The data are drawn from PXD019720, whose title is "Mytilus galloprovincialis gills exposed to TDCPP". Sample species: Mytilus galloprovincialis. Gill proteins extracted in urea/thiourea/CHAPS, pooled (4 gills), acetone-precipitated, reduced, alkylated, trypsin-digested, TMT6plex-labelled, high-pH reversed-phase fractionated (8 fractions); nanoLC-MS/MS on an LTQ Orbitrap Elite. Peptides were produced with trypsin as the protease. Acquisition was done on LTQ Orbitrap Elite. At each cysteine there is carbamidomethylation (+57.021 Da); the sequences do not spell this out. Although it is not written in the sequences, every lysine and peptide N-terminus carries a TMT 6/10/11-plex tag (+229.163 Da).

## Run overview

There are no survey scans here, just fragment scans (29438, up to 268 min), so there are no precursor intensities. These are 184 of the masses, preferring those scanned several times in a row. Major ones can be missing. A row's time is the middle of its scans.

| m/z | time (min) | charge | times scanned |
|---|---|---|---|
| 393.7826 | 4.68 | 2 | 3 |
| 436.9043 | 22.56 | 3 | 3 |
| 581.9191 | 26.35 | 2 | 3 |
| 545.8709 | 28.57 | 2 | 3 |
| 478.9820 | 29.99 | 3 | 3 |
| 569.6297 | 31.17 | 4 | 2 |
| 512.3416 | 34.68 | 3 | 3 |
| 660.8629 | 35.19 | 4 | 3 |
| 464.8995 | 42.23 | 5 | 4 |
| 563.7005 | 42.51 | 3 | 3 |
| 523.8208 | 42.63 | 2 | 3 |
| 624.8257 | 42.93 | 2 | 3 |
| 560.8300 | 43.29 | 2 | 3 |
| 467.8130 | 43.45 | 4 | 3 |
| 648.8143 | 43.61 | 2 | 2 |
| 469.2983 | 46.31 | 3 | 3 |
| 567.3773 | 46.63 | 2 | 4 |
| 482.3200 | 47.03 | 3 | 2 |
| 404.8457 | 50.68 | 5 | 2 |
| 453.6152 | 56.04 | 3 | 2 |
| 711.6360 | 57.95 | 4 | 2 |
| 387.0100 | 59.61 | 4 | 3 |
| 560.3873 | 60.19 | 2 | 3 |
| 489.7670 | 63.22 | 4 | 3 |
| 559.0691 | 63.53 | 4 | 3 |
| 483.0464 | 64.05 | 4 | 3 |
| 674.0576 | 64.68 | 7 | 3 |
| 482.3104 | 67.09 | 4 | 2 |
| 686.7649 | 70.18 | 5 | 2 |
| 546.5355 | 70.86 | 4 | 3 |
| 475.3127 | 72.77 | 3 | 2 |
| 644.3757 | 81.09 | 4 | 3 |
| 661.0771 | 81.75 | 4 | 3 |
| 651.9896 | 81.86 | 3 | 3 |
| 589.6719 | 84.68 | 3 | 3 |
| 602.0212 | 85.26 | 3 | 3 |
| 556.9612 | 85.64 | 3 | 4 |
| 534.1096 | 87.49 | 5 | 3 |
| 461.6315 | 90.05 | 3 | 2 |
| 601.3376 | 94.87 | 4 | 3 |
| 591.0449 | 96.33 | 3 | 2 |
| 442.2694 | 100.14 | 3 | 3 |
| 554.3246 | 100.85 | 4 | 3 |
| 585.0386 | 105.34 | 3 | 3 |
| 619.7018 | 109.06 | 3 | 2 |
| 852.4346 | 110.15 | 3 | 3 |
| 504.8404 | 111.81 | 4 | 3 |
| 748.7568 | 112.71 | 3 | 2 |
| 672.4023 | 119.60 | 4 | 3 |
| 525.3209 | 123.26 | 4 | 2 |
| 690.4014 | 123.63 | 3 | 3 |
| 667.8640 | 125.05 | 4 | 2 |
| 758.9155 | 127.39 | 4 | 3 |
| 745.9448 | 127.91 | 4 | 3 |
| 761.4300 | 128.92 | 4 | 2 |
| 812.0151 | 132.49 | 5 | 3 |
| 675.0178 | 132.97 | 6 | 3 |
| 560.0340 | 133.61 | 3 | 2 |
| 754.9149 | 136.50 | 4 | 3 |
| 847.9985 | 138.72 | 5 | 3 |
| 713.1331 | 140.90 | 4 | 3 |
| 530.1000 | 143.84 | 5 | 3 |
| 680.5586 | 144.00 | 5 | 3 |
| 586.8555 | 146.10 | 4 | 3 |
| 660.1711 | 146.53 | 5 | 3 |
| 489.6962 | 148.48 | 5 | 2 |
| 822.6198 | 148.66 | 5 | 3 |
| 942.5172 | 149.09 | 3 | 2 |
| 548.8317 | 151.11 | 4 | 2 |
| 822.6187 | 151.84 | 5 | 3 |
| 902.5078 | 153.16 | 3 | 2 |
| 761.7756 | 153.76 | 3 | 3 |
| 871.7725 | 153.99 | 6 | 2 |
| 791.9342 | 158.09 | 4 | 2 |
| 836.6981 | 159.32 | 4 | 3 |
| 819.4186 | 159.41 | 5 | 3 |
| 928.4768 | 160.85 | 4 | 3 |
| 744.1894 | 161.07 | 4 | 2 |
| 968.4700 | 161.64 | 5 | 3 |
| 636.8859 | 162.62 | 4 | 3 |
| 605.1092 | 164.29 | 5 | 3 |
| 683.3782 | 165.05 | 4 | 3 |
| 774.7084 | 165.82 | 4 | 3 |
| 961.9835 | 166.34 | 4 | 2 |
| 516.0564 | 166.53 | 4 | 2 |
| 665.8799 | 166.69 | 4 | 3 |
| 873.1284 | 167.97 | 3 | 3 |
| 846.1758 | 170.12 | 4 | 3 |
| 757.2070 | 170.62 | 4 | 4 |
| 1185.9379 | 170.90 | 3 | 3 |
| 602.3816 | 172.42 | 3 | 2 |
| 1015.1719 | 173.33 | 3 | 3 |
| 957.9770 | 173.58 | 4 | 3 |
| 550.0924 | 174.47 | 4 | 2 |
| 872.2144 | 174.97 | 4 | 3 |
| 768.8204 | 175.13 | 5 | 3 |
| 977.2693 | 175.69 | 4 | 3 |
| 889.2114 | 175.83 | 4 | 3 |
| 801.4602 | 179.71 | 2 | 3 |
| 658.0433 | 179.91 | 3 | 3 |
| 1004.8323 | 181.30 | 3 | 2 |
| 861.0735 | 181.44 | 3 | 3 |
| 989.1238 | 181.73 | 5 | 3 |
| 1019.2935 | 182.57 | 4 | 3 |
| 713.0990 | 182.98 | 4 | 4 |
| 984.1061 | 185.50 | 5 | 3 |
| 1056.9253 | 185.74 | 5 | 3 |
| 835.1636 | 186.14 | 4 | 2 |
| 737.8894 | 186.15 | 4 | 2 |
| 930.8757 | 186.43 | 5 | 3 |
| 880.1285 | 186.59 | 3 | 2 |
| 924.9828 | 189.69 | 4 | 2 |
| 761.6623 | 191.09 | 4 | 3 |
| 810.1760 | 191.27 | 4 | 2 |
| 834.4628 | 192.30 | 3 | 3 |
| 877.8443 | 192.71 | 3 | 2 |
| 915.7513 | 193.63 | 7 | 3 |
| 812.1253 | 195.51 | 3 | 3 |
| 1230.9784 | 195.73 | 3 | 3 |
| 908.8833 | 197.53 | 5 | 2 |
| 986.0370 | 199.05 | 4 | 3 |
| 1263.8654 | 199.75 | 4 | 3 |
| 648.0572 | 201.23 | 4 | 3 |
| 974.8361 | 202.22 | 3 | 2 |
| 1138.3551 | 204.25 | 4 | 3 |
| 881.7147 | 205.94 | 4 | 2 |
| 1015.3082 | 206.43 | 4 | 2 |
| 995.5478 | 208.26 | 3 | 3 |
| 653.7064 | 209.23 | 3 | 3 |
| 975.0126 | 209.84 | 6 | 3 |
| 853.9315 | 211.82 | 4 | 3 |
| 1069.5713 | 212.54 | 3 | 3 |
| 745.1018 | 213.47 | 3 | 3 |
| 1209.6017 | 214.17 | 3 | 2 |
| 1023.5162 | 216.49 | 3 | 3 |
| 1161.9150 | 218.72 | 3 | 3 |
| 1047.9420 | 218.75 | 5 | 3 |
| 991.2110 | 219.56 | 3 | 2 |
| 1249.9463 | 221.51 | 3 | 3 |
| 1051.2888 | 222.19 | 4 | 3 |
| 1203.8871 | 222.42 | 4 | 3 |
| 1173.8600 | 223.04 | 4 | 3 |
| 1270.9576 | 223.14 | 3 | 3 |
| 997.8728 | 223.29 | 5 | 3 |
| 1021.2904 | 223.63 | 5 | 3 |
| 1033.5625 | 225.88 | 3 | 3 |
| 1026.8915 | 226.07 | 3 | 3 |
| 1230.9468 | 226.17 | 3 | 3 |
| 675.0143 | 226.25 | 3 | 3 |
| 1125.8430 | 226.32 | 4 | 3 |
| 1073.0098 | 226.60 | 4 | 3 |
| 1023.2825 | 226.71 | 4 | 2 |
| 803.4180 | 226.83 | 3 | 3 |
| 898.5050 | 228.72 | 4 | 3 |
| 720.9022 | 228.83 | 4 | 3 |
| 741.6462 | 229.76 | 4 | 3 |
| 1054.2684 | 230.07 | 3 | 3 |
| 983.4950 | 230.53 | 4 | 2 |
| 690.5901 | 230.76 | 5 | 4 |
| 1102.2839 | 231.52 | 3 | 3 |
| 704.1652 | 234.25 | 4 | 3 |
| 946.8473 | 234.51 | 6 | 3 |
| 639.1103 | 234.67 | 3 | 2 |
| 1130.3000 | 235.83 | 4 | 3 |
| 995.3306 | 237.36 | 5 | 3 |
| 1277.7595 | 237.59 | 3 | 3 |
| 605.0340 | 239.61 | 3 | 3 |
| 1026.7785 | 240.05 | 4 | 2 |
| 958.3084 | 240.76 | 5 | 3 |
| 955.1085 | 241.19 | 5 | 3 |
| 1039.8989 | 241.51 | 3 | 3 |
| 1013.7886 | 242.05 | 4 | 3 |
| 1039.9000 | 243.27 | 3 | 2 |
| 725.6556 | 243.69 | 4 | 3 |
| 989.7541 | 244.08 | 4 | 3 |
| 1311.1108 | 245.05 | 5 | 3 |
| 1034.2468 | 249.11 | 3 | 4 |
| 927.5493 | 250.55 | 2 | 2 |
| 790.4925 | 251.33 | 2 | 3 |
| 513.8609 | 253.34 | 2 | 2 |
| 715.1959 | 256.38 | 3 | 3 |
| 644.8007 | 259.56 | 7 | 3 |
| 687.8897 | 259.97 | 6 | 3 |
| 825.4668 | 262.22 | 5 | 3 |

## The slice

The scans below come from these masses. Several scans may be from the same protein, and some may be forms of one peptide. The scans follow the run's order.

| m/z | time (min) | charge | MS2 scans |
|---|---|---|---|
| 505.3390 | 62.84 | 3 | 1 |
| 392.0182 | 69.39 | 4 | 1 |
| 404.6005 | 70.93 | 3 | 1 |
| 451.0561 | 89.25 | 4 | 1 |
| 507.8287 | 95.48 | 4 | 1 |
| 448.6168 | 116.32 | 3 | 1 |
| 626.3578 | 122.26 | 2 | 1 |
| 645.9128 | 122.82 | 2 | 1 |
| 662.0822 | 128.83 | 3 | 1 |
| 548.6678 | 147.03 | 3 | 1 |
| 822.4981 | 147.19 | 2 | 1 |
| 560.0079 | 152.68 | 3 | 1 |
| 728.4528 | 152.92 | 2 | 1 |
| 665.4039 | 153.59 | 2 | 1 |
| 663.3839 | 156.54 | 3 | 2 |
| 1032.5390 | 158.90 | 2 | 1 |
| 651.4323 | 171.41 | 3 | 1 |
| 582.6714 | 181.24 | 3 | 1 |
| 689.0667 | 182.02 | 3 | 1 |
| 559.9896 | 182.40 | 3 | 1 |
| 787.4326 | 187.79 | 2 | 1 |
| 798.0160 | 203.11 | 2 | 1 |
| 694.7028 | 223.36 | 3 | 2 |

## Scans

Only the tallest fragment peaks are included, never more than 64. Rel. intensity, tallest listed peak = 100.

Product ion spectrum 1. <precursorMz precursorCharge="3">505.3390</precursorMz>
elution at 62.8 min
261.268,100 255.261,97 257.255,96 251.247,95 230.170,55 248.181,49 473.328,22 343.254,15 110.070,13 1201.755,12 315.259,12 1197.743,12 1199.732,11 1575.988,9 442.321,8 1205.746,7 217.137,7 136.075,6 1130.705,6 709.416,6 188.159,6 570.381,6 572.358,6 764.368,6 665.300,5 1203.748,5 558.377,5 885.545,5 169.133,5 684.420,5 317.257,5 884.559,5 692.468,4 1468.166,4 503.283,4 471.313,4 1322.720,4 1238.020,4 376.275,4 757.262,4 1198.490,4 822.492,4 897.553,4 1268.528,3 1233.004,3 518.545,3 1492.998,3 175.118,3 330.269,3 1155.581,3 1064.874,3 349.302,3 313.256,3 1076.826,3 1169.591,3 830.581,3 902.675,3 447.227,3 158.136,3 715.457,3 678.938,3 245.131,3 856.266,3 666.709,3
Fragment matches: y1 (376.28), y2 (473.33), y3 (830.58), b1 (343.25), b2 (442.32), b3 (570.38), b4 (684.42), a1 (315.26), cleaved tag (230.17)
Proposed peptides: {"IVQNKPK": "good, 90%"}

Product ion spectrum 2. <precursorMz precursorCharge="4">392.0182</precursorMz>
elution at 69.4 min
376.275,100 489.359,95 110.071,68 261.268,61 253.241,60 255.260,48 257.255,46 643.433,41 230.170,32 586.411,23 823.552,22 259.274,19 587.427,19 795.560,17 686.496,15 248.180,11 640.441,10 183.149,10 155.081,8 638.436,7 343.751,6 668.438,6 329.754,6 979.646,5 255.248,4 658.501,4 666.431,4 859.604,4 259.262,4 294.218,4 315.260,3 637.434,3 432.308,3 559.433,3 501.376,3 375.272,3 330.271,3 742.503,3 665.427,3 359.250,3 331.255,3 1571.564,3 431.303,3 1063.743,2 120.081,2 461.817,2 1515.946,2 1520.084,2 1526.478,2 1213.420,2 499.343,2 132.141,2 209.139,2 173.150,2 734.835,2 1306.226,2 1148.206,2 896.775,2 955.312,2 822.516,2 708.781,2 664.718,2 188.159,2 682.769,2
Fragment matches: y1 (376.28), y2 (489.36), y3 (586.41), y4 (643.43), y5 (742.50), b1 (587.43), b1++ (294.22), b2 (686.50), b2++ (343.75), b3 (823.55), b4++ (461.82), b5 (979.65), y1-NH3 (359.25), a1 (559.43), a2 (658.50), a3 (795.56), int GP (155.08), H immonium (110.07), cleaved tag (230.17)
Proposed peptides: {"KVHVGPLK": "firm, 99%"}

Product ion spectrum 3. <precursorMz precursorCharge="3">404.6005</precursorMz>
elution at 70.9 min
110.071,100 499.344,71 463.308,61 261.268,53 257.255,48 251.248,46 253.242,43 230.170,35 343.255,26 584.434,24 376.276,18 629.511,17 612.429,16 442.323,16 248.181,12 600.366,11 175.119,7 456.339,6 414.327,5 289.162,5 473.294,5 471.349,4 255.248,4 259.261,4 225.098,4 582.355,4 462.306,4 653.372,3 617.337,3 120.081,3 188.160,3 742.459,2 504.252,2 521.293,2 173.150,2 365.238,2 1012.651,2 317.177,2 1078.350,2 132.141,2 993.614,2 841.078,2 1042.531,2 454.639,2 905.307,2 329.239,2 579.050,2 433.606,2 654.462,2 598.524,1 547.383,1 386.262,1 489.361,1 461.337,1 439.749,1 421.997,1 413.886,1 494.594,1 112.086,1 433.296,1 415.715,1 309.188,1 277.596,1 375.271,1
Fragment matches: y1 (376.28), y2 (463.31), y3 (600.37), b1 (343.26), b2 (442.32), b3 (499.34), b4 (612.43), y3-H2O (582.36), a2 (414.33), a3 (471.35), a4 (584.43), int HS (225.10), H immonium (110.07), cleaved tag (230.17)
Proposed peptides: {"LVGIHSK": "good, 85%"}

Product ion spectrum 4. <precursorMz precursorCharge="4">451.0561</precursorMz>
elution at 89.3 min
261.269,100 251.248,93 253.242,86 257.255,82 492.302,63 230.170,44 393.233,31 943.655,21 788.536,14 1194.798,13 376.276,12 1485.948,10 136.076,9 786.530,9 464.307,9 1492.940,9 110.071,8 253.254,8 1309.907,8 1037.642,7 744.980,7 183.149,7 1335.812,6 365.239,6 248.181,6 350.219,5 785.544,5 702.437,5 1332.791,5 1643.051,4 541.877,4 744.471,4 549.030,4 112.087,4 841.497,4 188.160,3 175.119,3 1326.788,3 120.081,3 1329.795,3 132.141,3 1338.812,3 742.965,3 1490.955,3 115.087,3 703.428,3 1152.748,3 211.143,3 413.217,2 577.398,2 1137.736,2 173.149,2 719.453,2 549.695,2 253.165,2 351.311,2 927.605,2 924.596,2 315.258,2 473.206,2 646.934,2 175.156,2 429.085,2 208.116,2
Fragment matches: y1 (376.28), y7 (1309.91), b1 (393.23), b2 (492.30), b4 (702.44), y5-NH3++ (541.88), a1 (365.24), a2 (464.31), R-NH3 immonium (112.09), Y immonium (136.08), cleaved tag (230.17)
Proposed peptides: {"YVPIRPIKK": "firm, 99%"}

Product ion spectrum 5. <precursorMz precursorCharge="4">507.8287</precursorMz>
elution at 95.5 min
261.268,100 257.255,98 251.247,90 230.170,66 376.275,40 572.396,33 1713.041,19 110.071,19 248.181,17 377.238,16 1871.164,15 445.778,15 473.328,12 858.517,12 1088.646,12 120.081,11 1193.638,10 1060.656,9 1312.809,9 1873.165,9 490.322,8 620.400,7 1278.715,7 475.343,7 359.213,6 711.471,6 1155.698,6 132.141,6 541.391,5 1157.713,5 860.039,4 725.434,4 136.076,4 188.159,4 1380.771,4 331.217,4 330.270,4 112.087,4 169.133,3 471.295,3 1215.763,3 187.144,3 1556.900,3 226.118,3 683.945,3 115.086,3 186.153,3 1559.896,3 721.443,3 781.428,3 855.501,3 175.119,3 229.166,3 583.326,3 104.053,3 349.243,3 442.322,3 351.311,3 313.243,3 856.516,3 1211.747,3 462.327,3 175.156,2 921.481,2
Fragment matches: y1 (376.28), y2 (475.34), y3 (572.40), y8 (1215.76), b1 (359.21), b4++ (471.30), b5 (1088.65), y4-NH3 (711.47), a1 (331.22), a5 (1060.66), R-NH3 immonium (112.09), F immonium (120.08), cleaved tag (230.17)
Proposed peptides: {"EKPQFIVRPVK": "firm, 99%"}

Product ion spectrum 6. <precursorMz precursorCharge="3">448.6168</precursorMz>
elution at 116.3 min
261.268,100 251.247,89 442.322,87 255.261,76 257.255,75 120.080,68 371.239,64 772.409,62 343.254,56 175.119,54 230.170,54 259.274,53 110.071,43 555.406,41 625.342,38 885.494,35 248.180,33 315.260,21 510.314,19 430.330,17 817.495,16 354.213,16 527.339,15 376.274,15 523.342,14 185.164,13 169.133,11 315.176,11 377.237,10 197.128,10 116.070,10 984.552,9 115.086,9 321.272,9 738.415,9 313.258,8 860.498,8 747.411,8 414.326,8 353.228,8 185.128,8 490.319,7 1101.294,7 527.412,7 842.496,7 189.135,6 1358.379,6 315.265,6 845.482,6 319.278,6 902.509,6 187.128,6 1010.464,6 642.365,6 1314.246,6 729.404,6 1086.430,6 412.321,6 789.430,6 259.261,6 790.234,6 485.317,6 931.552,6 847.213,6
Fragment matches: y1 (175.12), y3 (371.24), y4 (527.34), y5 (642.37), y6 (789.43), y7 (902.51), b1 (343.25), b2 (442.32), b3 (555.41), b5 (817.50), y3-H2O (353.23), y3-NH3 (354.21), y4-NH3 (510.31), y5-NH3 (625.34), y6-NH3 (772.41), y7-NH3 (885.49), y8-NH3 (984.55), a1 (315.26), a2 (414.33), a3 (527.41), int PV-CO (169.13), int PV (197.13), F immonium (120.08), cleaved tag (230.17)
Proposed peptides: {"LVLFDRPVR": "firm, 99%"}

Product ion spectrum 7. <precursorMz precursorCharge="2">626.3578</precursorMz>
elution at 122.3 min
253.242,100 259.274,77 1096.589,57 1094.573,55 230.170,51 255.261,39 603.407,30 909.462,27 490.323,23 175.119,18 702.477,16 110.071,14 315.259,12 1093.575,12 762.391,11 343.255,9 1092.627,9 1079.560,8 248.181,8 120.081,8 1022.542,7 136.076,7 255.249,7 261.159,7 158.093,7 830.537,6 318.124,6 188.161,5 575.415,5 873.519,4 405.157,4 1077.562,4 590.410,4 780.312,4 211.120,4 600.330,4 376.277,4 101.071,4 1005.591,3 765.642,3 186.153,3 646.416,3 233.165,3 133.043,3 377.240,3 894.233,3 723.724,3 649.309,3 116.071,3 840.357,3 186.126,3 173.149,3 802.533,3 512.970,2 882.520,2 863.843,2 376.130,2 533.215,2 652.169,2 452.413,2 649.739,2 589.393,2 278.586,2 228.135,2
Fragment matches: y1 (175.12), y5 (649.31), y7 (909.46), b1 (343.26), b3 (603.41), b4 (702.48), b5 (830.54), y1-NH3 (158.09), y2-NH3 (318.12), y3-NH3 (405.16), y4-NH3 (533.22), a1 (315.26), a3 (575.42), int QSC (376.13), Q immonium (101.07), F immonium (120.08), C(cam) immonium (133.04), cleaved tag (230.17)
Proposed peptides: {"LIFVQSCR": "speculative, 30%", "LFIVQSCR": "speculative, 25%"}
The order of two neighbouring residues is in doubt.

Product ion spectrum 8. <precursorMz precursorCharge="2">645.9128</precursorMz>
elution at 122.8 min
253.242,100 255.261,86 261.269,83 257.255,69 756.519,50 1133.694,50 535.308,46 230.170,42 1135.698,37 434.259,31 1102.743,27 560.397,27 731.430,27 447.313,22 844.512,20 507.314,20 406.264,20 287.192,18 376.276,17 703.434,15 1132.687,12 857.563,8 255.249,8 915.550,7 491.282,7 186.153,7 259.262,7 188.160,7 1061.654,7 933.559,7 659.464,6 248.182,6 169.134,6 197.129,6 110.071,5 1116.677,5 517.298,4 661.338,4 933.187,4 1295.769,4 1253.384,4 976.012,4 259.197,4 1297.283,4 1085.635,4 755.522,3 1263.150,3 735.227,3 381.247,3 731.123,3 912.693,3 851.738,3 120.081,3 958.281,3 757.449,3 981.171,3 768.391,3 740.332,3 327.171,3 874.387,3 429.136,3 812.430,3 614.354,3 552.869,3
Fragment matches: y1 (376.28), y2 (447.31), y3 (560.40), y4 (659.46), y5 (756.52), y6 (857.56), b1 (287.19), b2 (434.26), b3 (535.31), b5 (731.43), b6 (844.51), b7 (915.55), b3-H2O (517.30), b4-H2O (614.35), a1 (259.20), a2 (406.26), a3 (507.31), a5 (703.43), int PVLA (381.25), F immonium (120.08), cleaved tag (230.17)
Proposed peptides: {"GFTPVLAK": "firm, 99%"}

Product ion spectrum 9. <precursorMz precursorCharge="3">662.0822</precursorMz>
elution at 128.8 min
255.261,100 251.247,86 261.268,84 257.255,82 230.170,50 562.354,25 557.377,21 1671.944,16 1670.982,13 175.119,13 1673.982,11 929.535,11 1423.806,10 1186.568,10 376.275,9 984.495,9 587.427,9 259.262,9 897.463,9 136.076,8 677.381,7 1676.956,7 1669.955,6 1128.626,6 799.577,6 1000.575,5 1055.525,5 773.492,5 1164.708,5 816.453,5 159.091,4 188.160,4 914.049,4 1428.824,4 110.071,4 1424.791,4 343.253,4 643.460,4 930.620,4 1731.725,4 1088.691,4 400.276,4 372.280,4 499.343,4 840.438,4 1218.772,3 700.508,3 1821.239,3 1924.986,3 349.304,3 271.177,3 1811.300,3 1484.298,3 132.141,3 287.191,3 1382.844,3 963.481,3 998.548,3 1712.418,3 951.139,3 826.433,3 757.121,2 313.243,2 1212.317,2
Fragment matches: y1 (175.12), y5 (557.38), y8 (816.45), y9 (929.54), y10 (1000.58), y11 (1128.63), b1 (287.19), b2 (400.28), b3 (499.34), y2-NH3 (271.18), a2 (372.28), cleaved tag (230.17)
Proposed peptides: {"GIVKQALSGDAVVIR": "good, 90%"}

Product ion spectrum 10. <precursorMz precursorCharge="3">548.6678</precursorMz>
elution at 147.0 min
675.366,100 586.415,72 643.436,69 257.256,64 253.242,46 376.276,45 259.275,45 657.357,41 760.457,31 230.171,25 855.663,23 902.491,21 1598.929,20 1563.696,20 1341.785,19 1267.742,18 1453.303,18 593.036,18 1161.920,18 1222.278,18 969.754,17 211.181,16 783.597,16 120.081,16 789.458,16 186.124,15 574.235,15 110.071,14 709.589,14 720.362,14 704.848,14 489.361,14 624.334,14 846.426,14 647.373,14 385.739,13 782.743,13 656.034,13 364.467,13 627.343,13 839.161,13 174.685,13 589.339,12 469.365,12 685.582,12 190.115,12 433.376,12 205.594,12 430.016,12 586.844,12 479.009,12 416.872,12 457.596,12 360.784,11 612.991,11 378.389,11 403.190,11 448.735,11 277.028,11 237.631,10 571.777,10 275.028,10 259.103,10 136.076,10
Fragment matches: y1 (376.28), y2 (489.36), y3 (586.42), y4 (643.44), b5 (675.37), b7 (902.49), b5-H2O (657.36), a5 (647.37), F immonium (120.08), cleaved tag (230.17)
Proposed peptides: {"GFGPSINVGPLK": "firm, 99%"}

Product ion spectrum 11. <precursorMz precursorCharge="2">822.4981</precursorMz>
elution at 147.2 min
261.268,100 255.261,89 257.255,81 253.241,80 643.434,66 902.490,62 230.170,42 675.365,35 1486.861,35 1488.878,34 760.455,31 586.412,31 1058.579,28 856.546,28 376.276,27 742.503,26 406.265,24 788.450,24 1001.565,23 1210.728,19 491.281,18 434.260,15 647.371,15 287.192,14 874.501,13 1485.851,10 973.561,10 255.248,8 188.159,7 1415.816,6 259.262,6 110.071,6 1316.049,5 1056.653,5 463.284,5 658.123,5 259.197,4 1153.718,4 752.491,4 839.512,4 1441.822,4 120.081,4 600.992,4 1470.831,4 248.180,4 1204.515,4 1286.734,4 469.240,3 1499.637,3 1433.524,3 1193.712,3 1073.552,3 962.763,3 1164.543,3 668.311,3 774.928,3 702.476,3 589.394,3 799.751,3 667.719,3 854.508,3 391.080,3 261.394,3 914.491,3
The same neutral mass as scan 10, in a different charge state and at about the same time. The peaks in common include that scan's b5, b7, y1, y3 and y4.
Fragment matches: y1 (376.28), y3 (586.41), y4 (643.43), y5 (742.50), y6 (856.55), y8 (1056.65), y9 (1153.72), y10 (1210.73), b1 (287.19), b2 (434.26), b3 (491.28), b5 (675.37), b6 (788.45), b7 (902.49), b8 (1001.57), b9 (1058.58), y6-NH3 (839.51), y10-NH3 (1193.71), a1 (259.20), a2 (406.27), a3 (463.28), a5 (647.37), a6 (760.46), a7 (874.50), a8 (973.56), F immonium (120.08), cleaved tag (230.17)
Proposed peptides: {"GFGPSINVGPLK": "firm, 99%"}

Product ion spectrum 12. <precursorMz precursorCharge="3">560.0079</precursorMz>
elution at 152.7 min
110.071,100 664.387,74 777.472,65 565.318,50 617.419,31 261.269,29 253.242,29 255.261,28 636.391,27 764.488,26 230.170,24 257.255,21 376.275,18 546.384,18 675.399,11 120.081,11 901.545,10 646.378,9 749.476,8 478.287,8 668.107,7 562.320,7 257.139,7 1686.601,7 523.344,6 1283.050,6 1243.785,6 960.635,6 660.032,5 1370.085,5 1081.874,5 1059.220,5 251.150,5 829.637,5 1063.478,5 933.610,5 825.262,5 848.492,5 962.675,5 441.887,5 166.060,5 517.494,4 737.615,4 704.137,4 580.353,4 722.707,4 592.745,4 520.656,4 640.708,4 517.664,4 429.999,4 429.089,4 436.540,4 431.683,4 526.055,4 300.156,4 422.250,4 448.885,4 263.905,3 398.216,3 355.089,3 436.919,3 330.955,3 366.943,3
Fragment matches: y1 (376.28), y3 (546.38), y4 (617.42), y5 (764.49), y6 (901.55), b2 (478.29), b3 (565.32), b4 (664.39), b5 (777.47), b4-H2O (646.38), a4 (636.39), a5 (749.48), int IH (251.15), int IHF (398.22), H immonium (110.07), F immonium (120.08), cleaved tag (230.17)
Proposed peptides: {"FTSVIHFAGLK": "firm, 99%"}

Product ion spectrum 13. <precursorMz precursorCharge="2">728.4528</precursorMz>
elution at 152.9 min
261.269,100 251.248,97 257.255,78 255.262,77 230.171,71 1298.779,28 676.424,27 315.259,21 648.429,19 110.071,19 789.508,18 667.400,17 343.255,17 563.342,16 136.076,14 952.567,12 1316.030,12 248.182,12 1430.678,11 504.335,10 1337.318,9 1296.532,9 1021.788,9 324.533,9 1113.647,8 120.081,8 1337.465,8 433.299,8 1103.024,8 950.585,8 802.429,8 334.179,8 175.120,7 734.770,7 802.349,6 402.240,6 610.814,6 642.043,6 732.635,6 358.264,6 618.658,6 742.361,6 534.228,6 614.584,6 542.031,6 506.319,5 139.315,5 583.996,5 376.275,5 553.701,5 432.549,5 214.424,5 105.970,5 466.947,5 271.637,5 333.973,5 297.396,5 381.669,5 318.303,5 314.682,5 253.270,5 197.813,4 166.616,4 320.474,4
Fragment matches: y1 (376.28), y2 (433.30), y3 (504.34), y4 (667.40), y7 (950.59), y8 (1113.65), b1 (343.26), b2 (506.32), b3 (563.34), b4 (676.42), b5 (789.51), b6 (952.57), y1-H2O (358.26), a1 (315.26), a4 (648.43), Y immonium (136.08), cleaved tag (230.17)
Proposed peptides: {"LYGIIYAGK": "firm, 99%"}

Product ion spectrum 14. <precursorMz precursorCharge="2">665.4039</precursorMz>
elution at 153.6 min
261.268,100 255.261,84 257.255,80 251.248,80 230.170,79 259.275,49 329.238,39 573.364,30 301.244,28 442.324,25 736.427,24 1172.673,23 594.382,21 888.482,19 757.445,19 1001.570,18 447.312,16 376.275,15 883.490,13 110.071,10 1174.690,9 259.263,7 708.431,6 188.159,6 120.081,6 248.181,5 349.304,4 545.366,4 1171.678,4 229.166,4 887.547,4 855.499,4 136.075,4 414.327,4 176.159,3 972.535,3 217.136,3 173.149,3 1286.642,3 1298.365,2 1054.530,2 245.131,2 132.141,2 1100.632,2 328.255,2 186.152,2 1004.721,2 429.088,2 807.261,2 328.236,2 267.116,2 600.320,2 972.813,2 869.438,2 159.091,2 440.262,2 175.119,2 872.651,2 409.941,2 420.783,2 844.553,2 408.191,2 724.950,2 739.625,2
Fragment matches: y1 (376.28), y2 (447.31), y3 (594.38), y4 (757.45), y5 (888.48), y6 (1001.57), b1 (329.24), b2 (442.32), b3 (573.36), b4 (736.43), b5 (883.49), a1 (301.24), a2 (414.33), a3 (545.37), a4 (708.43), a5 (855.50), F immonium (120.08), Y immonium (136.08), cleaved tag (230.17)
Proposed peptides: {"VIMYFAK": "firm, 99%"}

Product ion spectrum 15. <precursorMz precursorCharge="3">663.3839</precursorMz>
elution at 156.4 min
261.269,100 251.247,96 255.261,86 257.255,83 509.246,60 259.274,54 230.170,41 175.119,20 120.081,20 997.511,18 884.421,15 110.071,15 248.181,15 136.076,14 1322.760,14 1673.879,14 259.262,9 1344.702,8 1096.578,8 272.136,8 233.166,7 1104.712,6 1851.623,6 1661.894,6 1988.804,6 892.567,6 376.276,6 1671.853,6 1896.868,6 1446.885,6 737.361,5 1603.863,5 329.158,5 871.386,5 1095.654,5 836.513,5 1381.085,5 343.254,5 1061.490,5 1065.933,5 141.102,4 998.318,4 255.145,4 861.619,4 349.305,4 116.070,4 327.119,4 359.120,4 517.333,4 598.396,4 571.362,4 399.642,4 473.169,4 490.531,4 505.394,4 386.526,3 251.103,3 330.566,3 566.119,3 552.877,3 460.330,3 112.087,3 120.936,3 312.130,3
Fragment matches: y1 (175.12), y4 (509.25), y6 (737.36), y7 (884.42), y8 (997.51), y9 (1096.58), y11 (1344.70), b4 (892.57), b6 (1104.71), y2-NH3 (272.14), y3-NH3 (329.16), R-NH3 immonium (112.09), F immonium (120.08), Y immonium (136.08), cleaved tag (230.17)
Proposed peptides: {"GKFTVLFIDYGNR": "firm, 99%"}

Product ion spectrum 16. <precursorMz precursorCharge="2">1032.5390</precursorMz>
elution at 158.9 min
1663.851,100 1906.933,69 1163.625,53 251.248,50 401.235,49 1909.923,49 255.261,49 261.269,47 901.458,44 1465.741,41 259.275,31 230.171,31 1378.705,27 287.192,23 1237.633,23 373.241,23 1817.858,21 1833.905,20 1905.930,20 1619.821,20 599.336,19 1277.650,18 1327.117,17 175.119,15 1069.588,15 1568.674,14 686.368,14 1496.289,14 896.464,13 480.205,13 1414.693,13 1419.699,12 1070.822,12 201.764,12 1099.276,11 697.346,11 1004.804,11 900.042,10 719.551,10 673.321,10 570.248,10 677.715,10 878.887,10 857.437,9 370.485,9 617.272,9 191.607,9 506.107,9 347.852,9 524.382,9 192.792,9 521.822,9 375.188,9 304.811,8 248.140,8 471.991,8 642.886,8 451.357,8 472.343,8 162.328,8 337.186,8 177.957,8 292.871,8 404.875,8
Fragment matches: y1 (175.12), y7 (896.46), y10 (1163.63), y12 (1378.71), y13 (1465.74), y15 (1663.85), b1 (287.19), b2 (401.24), b4 (599.34), b5 (686.37), b7 (901.46), b11-H2O (1237.63), a2 (373.24), cleaved tag (230.17)
Proposed peptides: {"GNPTSTNPVASIYAWTR": "firm, 99%"}

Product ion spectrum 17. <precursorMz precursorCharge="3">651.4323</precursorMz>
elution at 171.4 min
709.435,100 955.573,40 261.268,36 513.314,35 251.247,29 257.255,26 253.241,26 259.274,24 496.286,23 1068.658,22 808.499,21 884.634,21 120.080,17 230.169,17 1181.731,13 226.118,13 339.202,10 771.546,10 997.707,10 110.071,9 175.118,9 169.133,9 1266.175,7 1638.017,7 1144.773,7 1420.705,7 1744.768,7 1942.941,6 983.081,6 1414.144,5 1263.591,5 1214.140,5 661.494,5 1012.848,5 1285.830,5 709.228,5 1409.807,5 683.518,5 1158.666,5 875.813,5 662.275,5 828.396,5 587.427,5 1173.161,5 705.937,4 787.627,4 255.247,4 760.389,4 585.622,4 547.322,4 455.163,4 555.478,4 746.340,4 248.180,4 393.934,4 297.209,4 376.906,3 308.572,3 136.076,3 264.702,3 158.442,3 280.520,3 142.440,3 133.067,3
Fragment matches: y1 (175.12), y4 (513.31), y6 (709.44), y7 (808.50), y8 (955.57), y9 (1068.66), y10 (1181.73), b1 (587.43), b3 (771.55), b4 (884.63), b5 (997.71), b6 (1144.77), y4-NH3 (496.29), int PQ (226.12), int PQL (339.20), F immonium (120.08), cleaved tag (230.17)
Proposed peptides: {"KAIIIFVPVPQLR": "firm, 99%"}

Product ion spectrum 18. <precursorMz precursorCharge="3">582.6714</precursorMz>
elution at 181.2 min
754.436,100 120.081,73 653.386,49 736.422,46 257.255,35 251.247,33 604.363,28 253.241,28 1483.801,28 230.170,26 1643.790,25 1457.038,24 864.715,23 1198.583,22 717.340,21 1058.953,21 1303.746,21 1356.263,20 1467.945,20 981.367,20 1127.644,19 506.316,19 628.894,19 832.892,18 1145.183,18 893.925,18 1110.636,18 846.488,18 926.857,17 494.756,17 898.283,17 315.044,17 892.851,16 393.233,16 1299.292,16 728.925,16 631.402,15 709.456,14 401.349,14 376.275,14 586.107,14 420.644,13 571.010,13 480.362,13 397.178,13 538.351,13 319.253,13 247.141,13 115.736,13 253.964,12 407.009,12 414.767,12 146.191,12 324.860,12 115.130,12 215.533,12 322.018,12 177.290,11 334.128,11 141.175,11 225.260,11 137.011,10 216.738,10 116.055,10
Fragment matches: y1 (376.28), y3 (604.36), b1 (393.23), b2 (506.32), b3 (653.39), b4 (754.44), b4-H2O (736.42), F immonium (120.08), cleaved tag (230.17)
Proposed peptides: {"YIFTIFQNNK": "fair, 75%"}

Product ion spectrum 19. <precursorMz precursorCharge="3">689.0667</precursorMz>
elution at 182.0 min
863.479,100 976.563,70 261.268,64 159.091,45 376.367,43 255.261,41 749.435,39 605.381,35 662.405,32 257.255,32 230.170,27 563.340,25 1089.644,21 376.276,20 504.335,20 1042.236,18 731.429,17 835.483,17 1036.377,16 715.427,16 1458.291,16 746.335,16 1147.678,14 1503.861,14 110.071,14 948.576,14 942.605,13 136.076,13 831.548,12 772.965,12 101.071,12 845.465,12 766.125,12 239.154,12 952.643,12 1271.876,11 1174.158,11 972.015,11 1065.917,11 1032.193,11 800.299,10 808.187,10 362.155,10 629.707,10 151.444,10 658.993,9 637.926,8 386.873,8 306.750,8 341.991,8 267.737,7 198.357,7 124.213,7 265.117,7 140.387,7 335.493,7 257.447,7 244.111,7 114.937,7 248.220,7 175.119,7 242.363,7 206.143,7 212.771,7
Fragment matches: y1 (376.28), y2 (504.34), y3 (605.38), b3 (563.34), b4 (662.41), b5 (749.44), b6 (863.48), b7 (976.56), b8 (1089.64), y4-H2O (715.43), b5-H2O (731.43), b6-H2O (845.47), a6 (835.48), Q immonium (101.07), Y immonium (136.08), W immonium (159.09), cleaved tag (230.17)
Proposed peptides: {"YLGVSNLLGWQTQK": "firm, 99%"}

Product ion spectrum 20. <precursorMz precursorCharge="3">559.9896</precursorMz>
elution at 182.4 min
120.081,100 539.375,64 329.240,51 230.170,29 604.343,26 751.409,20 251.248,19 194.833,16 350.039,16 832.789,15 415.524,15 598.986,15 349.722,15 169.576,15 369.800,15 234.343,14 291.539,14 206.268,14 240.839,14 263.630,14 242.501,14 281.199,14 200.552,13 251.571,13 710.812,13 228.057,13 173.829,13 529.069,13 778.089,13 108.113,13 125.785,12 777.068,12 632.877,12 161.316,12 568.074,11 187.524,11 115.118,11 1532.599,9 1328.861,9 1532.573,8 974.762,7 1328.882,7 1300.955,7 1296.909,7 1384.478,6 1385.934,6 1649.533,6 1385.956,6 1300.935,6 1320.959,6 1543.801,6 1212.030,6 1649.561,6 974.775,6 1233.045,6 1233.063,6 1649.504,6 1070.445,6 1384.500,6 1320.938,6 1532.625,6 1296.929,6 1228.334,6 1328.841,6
Fragment matches: y5 (604.34), y6 (751.41), b1 (329.24), b3 (539.38), F immonium (120.08), cleaved tag (230.17)
Proposed peptides: {"VPLFSGPFTLSQR": "good, 90%"}

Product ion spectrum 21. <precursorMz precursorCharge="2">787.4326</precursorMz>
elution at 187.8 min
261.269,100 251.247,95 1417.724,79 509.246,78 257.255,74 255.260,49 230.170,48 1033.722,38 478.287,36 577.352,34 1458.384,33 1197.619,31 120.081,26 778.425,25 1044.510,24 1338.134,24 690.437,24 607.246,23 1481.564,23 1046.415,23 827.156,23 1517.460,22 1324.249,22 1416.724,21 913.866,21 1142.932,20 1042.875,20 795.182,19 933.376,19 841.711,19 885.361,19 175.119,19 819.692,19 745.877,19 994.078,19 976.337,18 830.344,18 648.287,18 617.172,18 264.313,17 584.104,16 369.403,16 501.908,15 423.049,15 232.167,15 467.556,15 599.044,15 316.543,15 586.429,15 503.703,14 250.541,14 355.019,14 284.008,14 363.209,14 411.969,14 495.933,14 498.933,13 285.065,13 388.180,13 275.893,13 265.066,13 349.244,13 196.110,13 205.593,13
Against scan 15, this peptide measures about 414.28 Da lighter. Shared peaks include scan 15's y1 and y4. Moved by the same mass: scan 15's b4 to 478.29 (b2 here), b6 to 690.44 (b4 here).
Fragment matches: y1 (175.12), y4 (509.25), y10 (1197.62), b2 (478.29), b3 (577.35), b4 (690.44), y5-NH3 (607.25), a1 (349.24), prec-H2O++ (778.43), F immonium (120.08), cleaved tag (230.17)
Proposed peptides: {"FTVLFIDYGNR": "firm, 98%"}

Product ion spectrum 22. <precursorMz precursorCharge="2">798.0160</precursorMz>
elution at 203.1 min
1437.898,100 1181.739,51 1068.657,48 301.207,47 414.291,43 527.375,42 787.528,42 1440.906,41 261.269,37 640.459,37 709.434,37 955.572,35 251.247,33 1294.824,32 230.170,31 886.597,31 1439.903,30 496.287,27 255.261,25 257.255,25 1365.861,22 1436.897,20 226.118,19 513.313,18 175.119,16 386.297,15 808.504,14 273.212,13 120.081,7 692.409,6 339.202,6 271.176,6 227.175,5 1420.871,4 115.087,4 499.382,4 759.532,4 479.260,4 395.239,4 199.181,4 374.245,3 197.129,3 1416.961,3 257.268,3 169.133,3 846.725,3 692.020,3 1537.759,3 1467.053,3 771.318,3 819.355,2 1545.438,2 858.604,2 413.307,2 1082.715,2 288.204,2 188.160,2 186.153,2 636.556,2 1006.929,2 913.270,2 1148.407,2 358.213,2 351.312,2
Relative to scan 17, the neutral mass is about 357.26 Da lighter. The peaks in common include that scan's y1, y4, y6, y7, y8, y9 and y10. Shifted by that mass: that scan's b3 to 414.29 (b2 here), b4 to 527.38 (b3 here), b5 to 640.46 (b4 here), b6 to 787.53 (b5 here).
Fragment matches: y1 (175.12), y2 (288.20), y4 (513.31), y6 (709.43), y7 (808.50), y8 (955.57), y9 (1068.66), y10 (1181.74), y11 (1294.82), b1 (301.21), b2 (414.29), b3 (527.38), b4 (640.46), b5 (787.53), b6 (886.60), b8 (1082.72), y2-NH3 (271.18), y4-NH3 (496.29), y6-NH3 (692.41), a1 (273.21), a2 (386.30), a3 (499.38), a5 (759.53), a6 (858.60), int VP-CO (169.13), int VP (197.13), int II-CO (199.18), int PQ (226.12), int II (227.18), int PQL (339.20), int IIF (374.25), F immonium (120.08), cleaved tag (230.17)
Proposed peptides: {"AIIIFVPVPQLR": "firm, 99%"}

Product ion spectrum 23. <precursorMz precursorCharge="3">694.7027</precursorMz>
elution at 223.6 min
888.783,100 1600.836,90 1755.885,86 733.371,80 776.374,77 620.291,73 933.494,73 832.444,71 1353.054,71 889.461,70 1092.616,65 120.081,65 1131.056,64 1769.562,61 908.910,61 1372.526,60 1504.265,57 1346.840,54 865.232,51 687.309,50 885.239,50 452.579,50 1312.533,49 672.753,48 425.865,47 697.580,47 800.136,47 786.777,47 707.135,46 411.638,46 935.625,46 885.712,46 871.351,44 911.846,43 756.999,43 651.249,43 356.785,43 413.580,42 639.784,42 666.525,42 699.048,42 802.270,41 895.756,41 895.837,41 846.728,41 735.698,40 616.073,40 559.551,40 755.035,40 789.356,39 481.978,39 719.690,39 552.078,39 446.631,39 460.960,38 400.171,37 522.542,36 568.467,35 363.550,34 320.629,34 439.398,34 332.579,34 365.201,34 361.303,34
Fragment matches: y7 (776.37), y8 (889.46), b3 (620.29), b4 (733.37), b5 (832.44), b6 (933.49), F immonium (120.08)
Proposed peptides: {"ETCLVTFLLSGISCPR": "good, 90%"}

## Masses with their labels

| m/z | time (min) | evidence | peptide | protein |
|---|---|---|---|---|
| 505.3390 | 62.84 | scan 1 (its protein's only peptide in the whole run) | IVQNKPK | Phospholipase D3/4 (A0A8B6CBA6) (rests on one peptide) |
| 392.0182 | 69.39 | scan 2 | KVHVGPLK | Fibrillin 1 (A0A8B6BVV5) |
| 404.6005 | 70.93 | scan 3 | LVGIHSK | Staphylococcal nuclease domain-containing protein 1 (A0A8B6CGD1) |
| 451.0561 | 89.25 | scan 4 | YVPIRPIKK | Kynurenine---oxoglutarate transaminase / cysteine-S-conjugate beta-lyase / glutamine (A0A8B6CIR3) |
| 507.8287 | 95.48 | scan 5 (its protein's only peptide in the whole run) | EKPQFIVRPVK | Neuronal cell adhesion molecule (A0A8B6CBW5) (rests on one peptide) |
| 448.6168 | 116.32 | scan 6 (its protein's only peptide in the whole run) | LVLFDRPVR | Rna-binding 15-like protein (A0A3L5TR60) (rests on one peptide) |
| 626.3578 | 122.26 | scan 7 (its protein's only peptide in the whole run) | LIFVQSCR (only a guess) | Uncharacterized protein (A0A8B6C0A0), if the peptide is right (rests on one peptide) |
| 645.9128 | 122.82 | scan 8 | GFTPVLAK | protein-disulfide reductase (A0A8B6C4N8) |
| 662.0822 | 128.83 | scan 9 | GIVKQALSGDAVVIR | Staphylococcal nuclease domain-containing protein 1 (A0A8B6CGD1) |
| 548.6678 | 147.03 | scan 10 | GFGPSINVGPLK | Fibrillin 1 (A0A8B6BVV5) |
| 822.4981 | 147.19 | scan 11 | GFGPSINVGPLK | Fibrillin 1 (A0A8B6BVV5) |
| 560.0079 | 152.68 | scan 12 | FTSVIHFAGLK | UDP-glucose 4-epimerase (A0A8B6EYS4) |
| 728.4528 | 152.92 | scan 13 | LYGIIYAGK | Staphylococcal nuclease domain-containing protein 1 (A0A8B6CGD1) |
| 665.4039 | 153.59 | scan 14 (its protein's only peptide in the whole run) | VIMYFAK | Myosin heavy chain 6/7 (A0A8B6GIB3) (rests on one peptide) |
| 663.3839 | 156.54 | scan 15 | GKFTVLFIDYGNR | Staphylococcal nuclease domain-containing protein 1 (A0A8B6CGD1) |
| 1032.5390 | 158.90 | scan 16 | GNPTSTNPVASIYAWTR | Isocitrate dehydrogenase [NADP] (I1VYX3) |
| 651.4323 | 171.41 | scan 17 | KAIIIFVPVPQLR | 40S ribosomal protein S7 (A0A8B6BS10) |
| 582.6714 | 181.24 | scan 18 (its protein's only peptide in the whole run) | YIFTIFQNNK (uncertain) | TIR domain-containing protein (A0A8B6DNE6), if the peptide is right (rests on one peptide) |
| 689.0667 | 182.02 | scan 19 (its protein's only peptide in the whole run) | YLGVSNLLGWQTQK | NADP-dependent oxidoreductase domain-containing protein (A0A8B6GN13) (rests on one peptide) |
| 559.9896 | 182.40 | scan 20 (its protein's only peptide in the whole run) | VPLFSGPFTLSQR | Dedicator of cytokinesis protein 1 (A0A8B6GAC5) (rests on one peptide) |
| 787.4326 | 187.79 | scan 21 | FTVLFIDYGNR | Staphylococcal nuclease domain-containing protein 1 (A0A8B6CGD1) |
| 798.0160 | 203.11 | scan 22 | AIIIFVPVPQLR | 40S ribosomal protein S7 (A0A8B6BS10) |
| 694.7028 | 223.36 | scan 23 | ETCLVTFLLSGISCPR | Staphylococcal nuclease domain-containing protein 1 (A0A8B6CGD1) |

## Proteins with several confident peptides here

- Scans 2, 10 and 11: 2 peptides of Fibrillin 1 (MGAL_10B012174, A0A8B6BVV5). These scans cover residues 136-147 and 525-532 of its 752 residues.
- Scans 3, 9, 13, 15, 21 and 23: 6 peptides of Staphylococcal nuclease domain-containing protein 1 (MGAL_10B092222A, A0A8B6CGD1). These scans cover residues 73-87, 160-168, 537-543, 594-609 and 805-817 of its 955 residues.
- Scans 17 and 22: 2 peptides of 40S ribosomal protein S7 (MGAL_10B002301, A0A8B6BS10). These scans cover residues 57-69 of its 193 residues.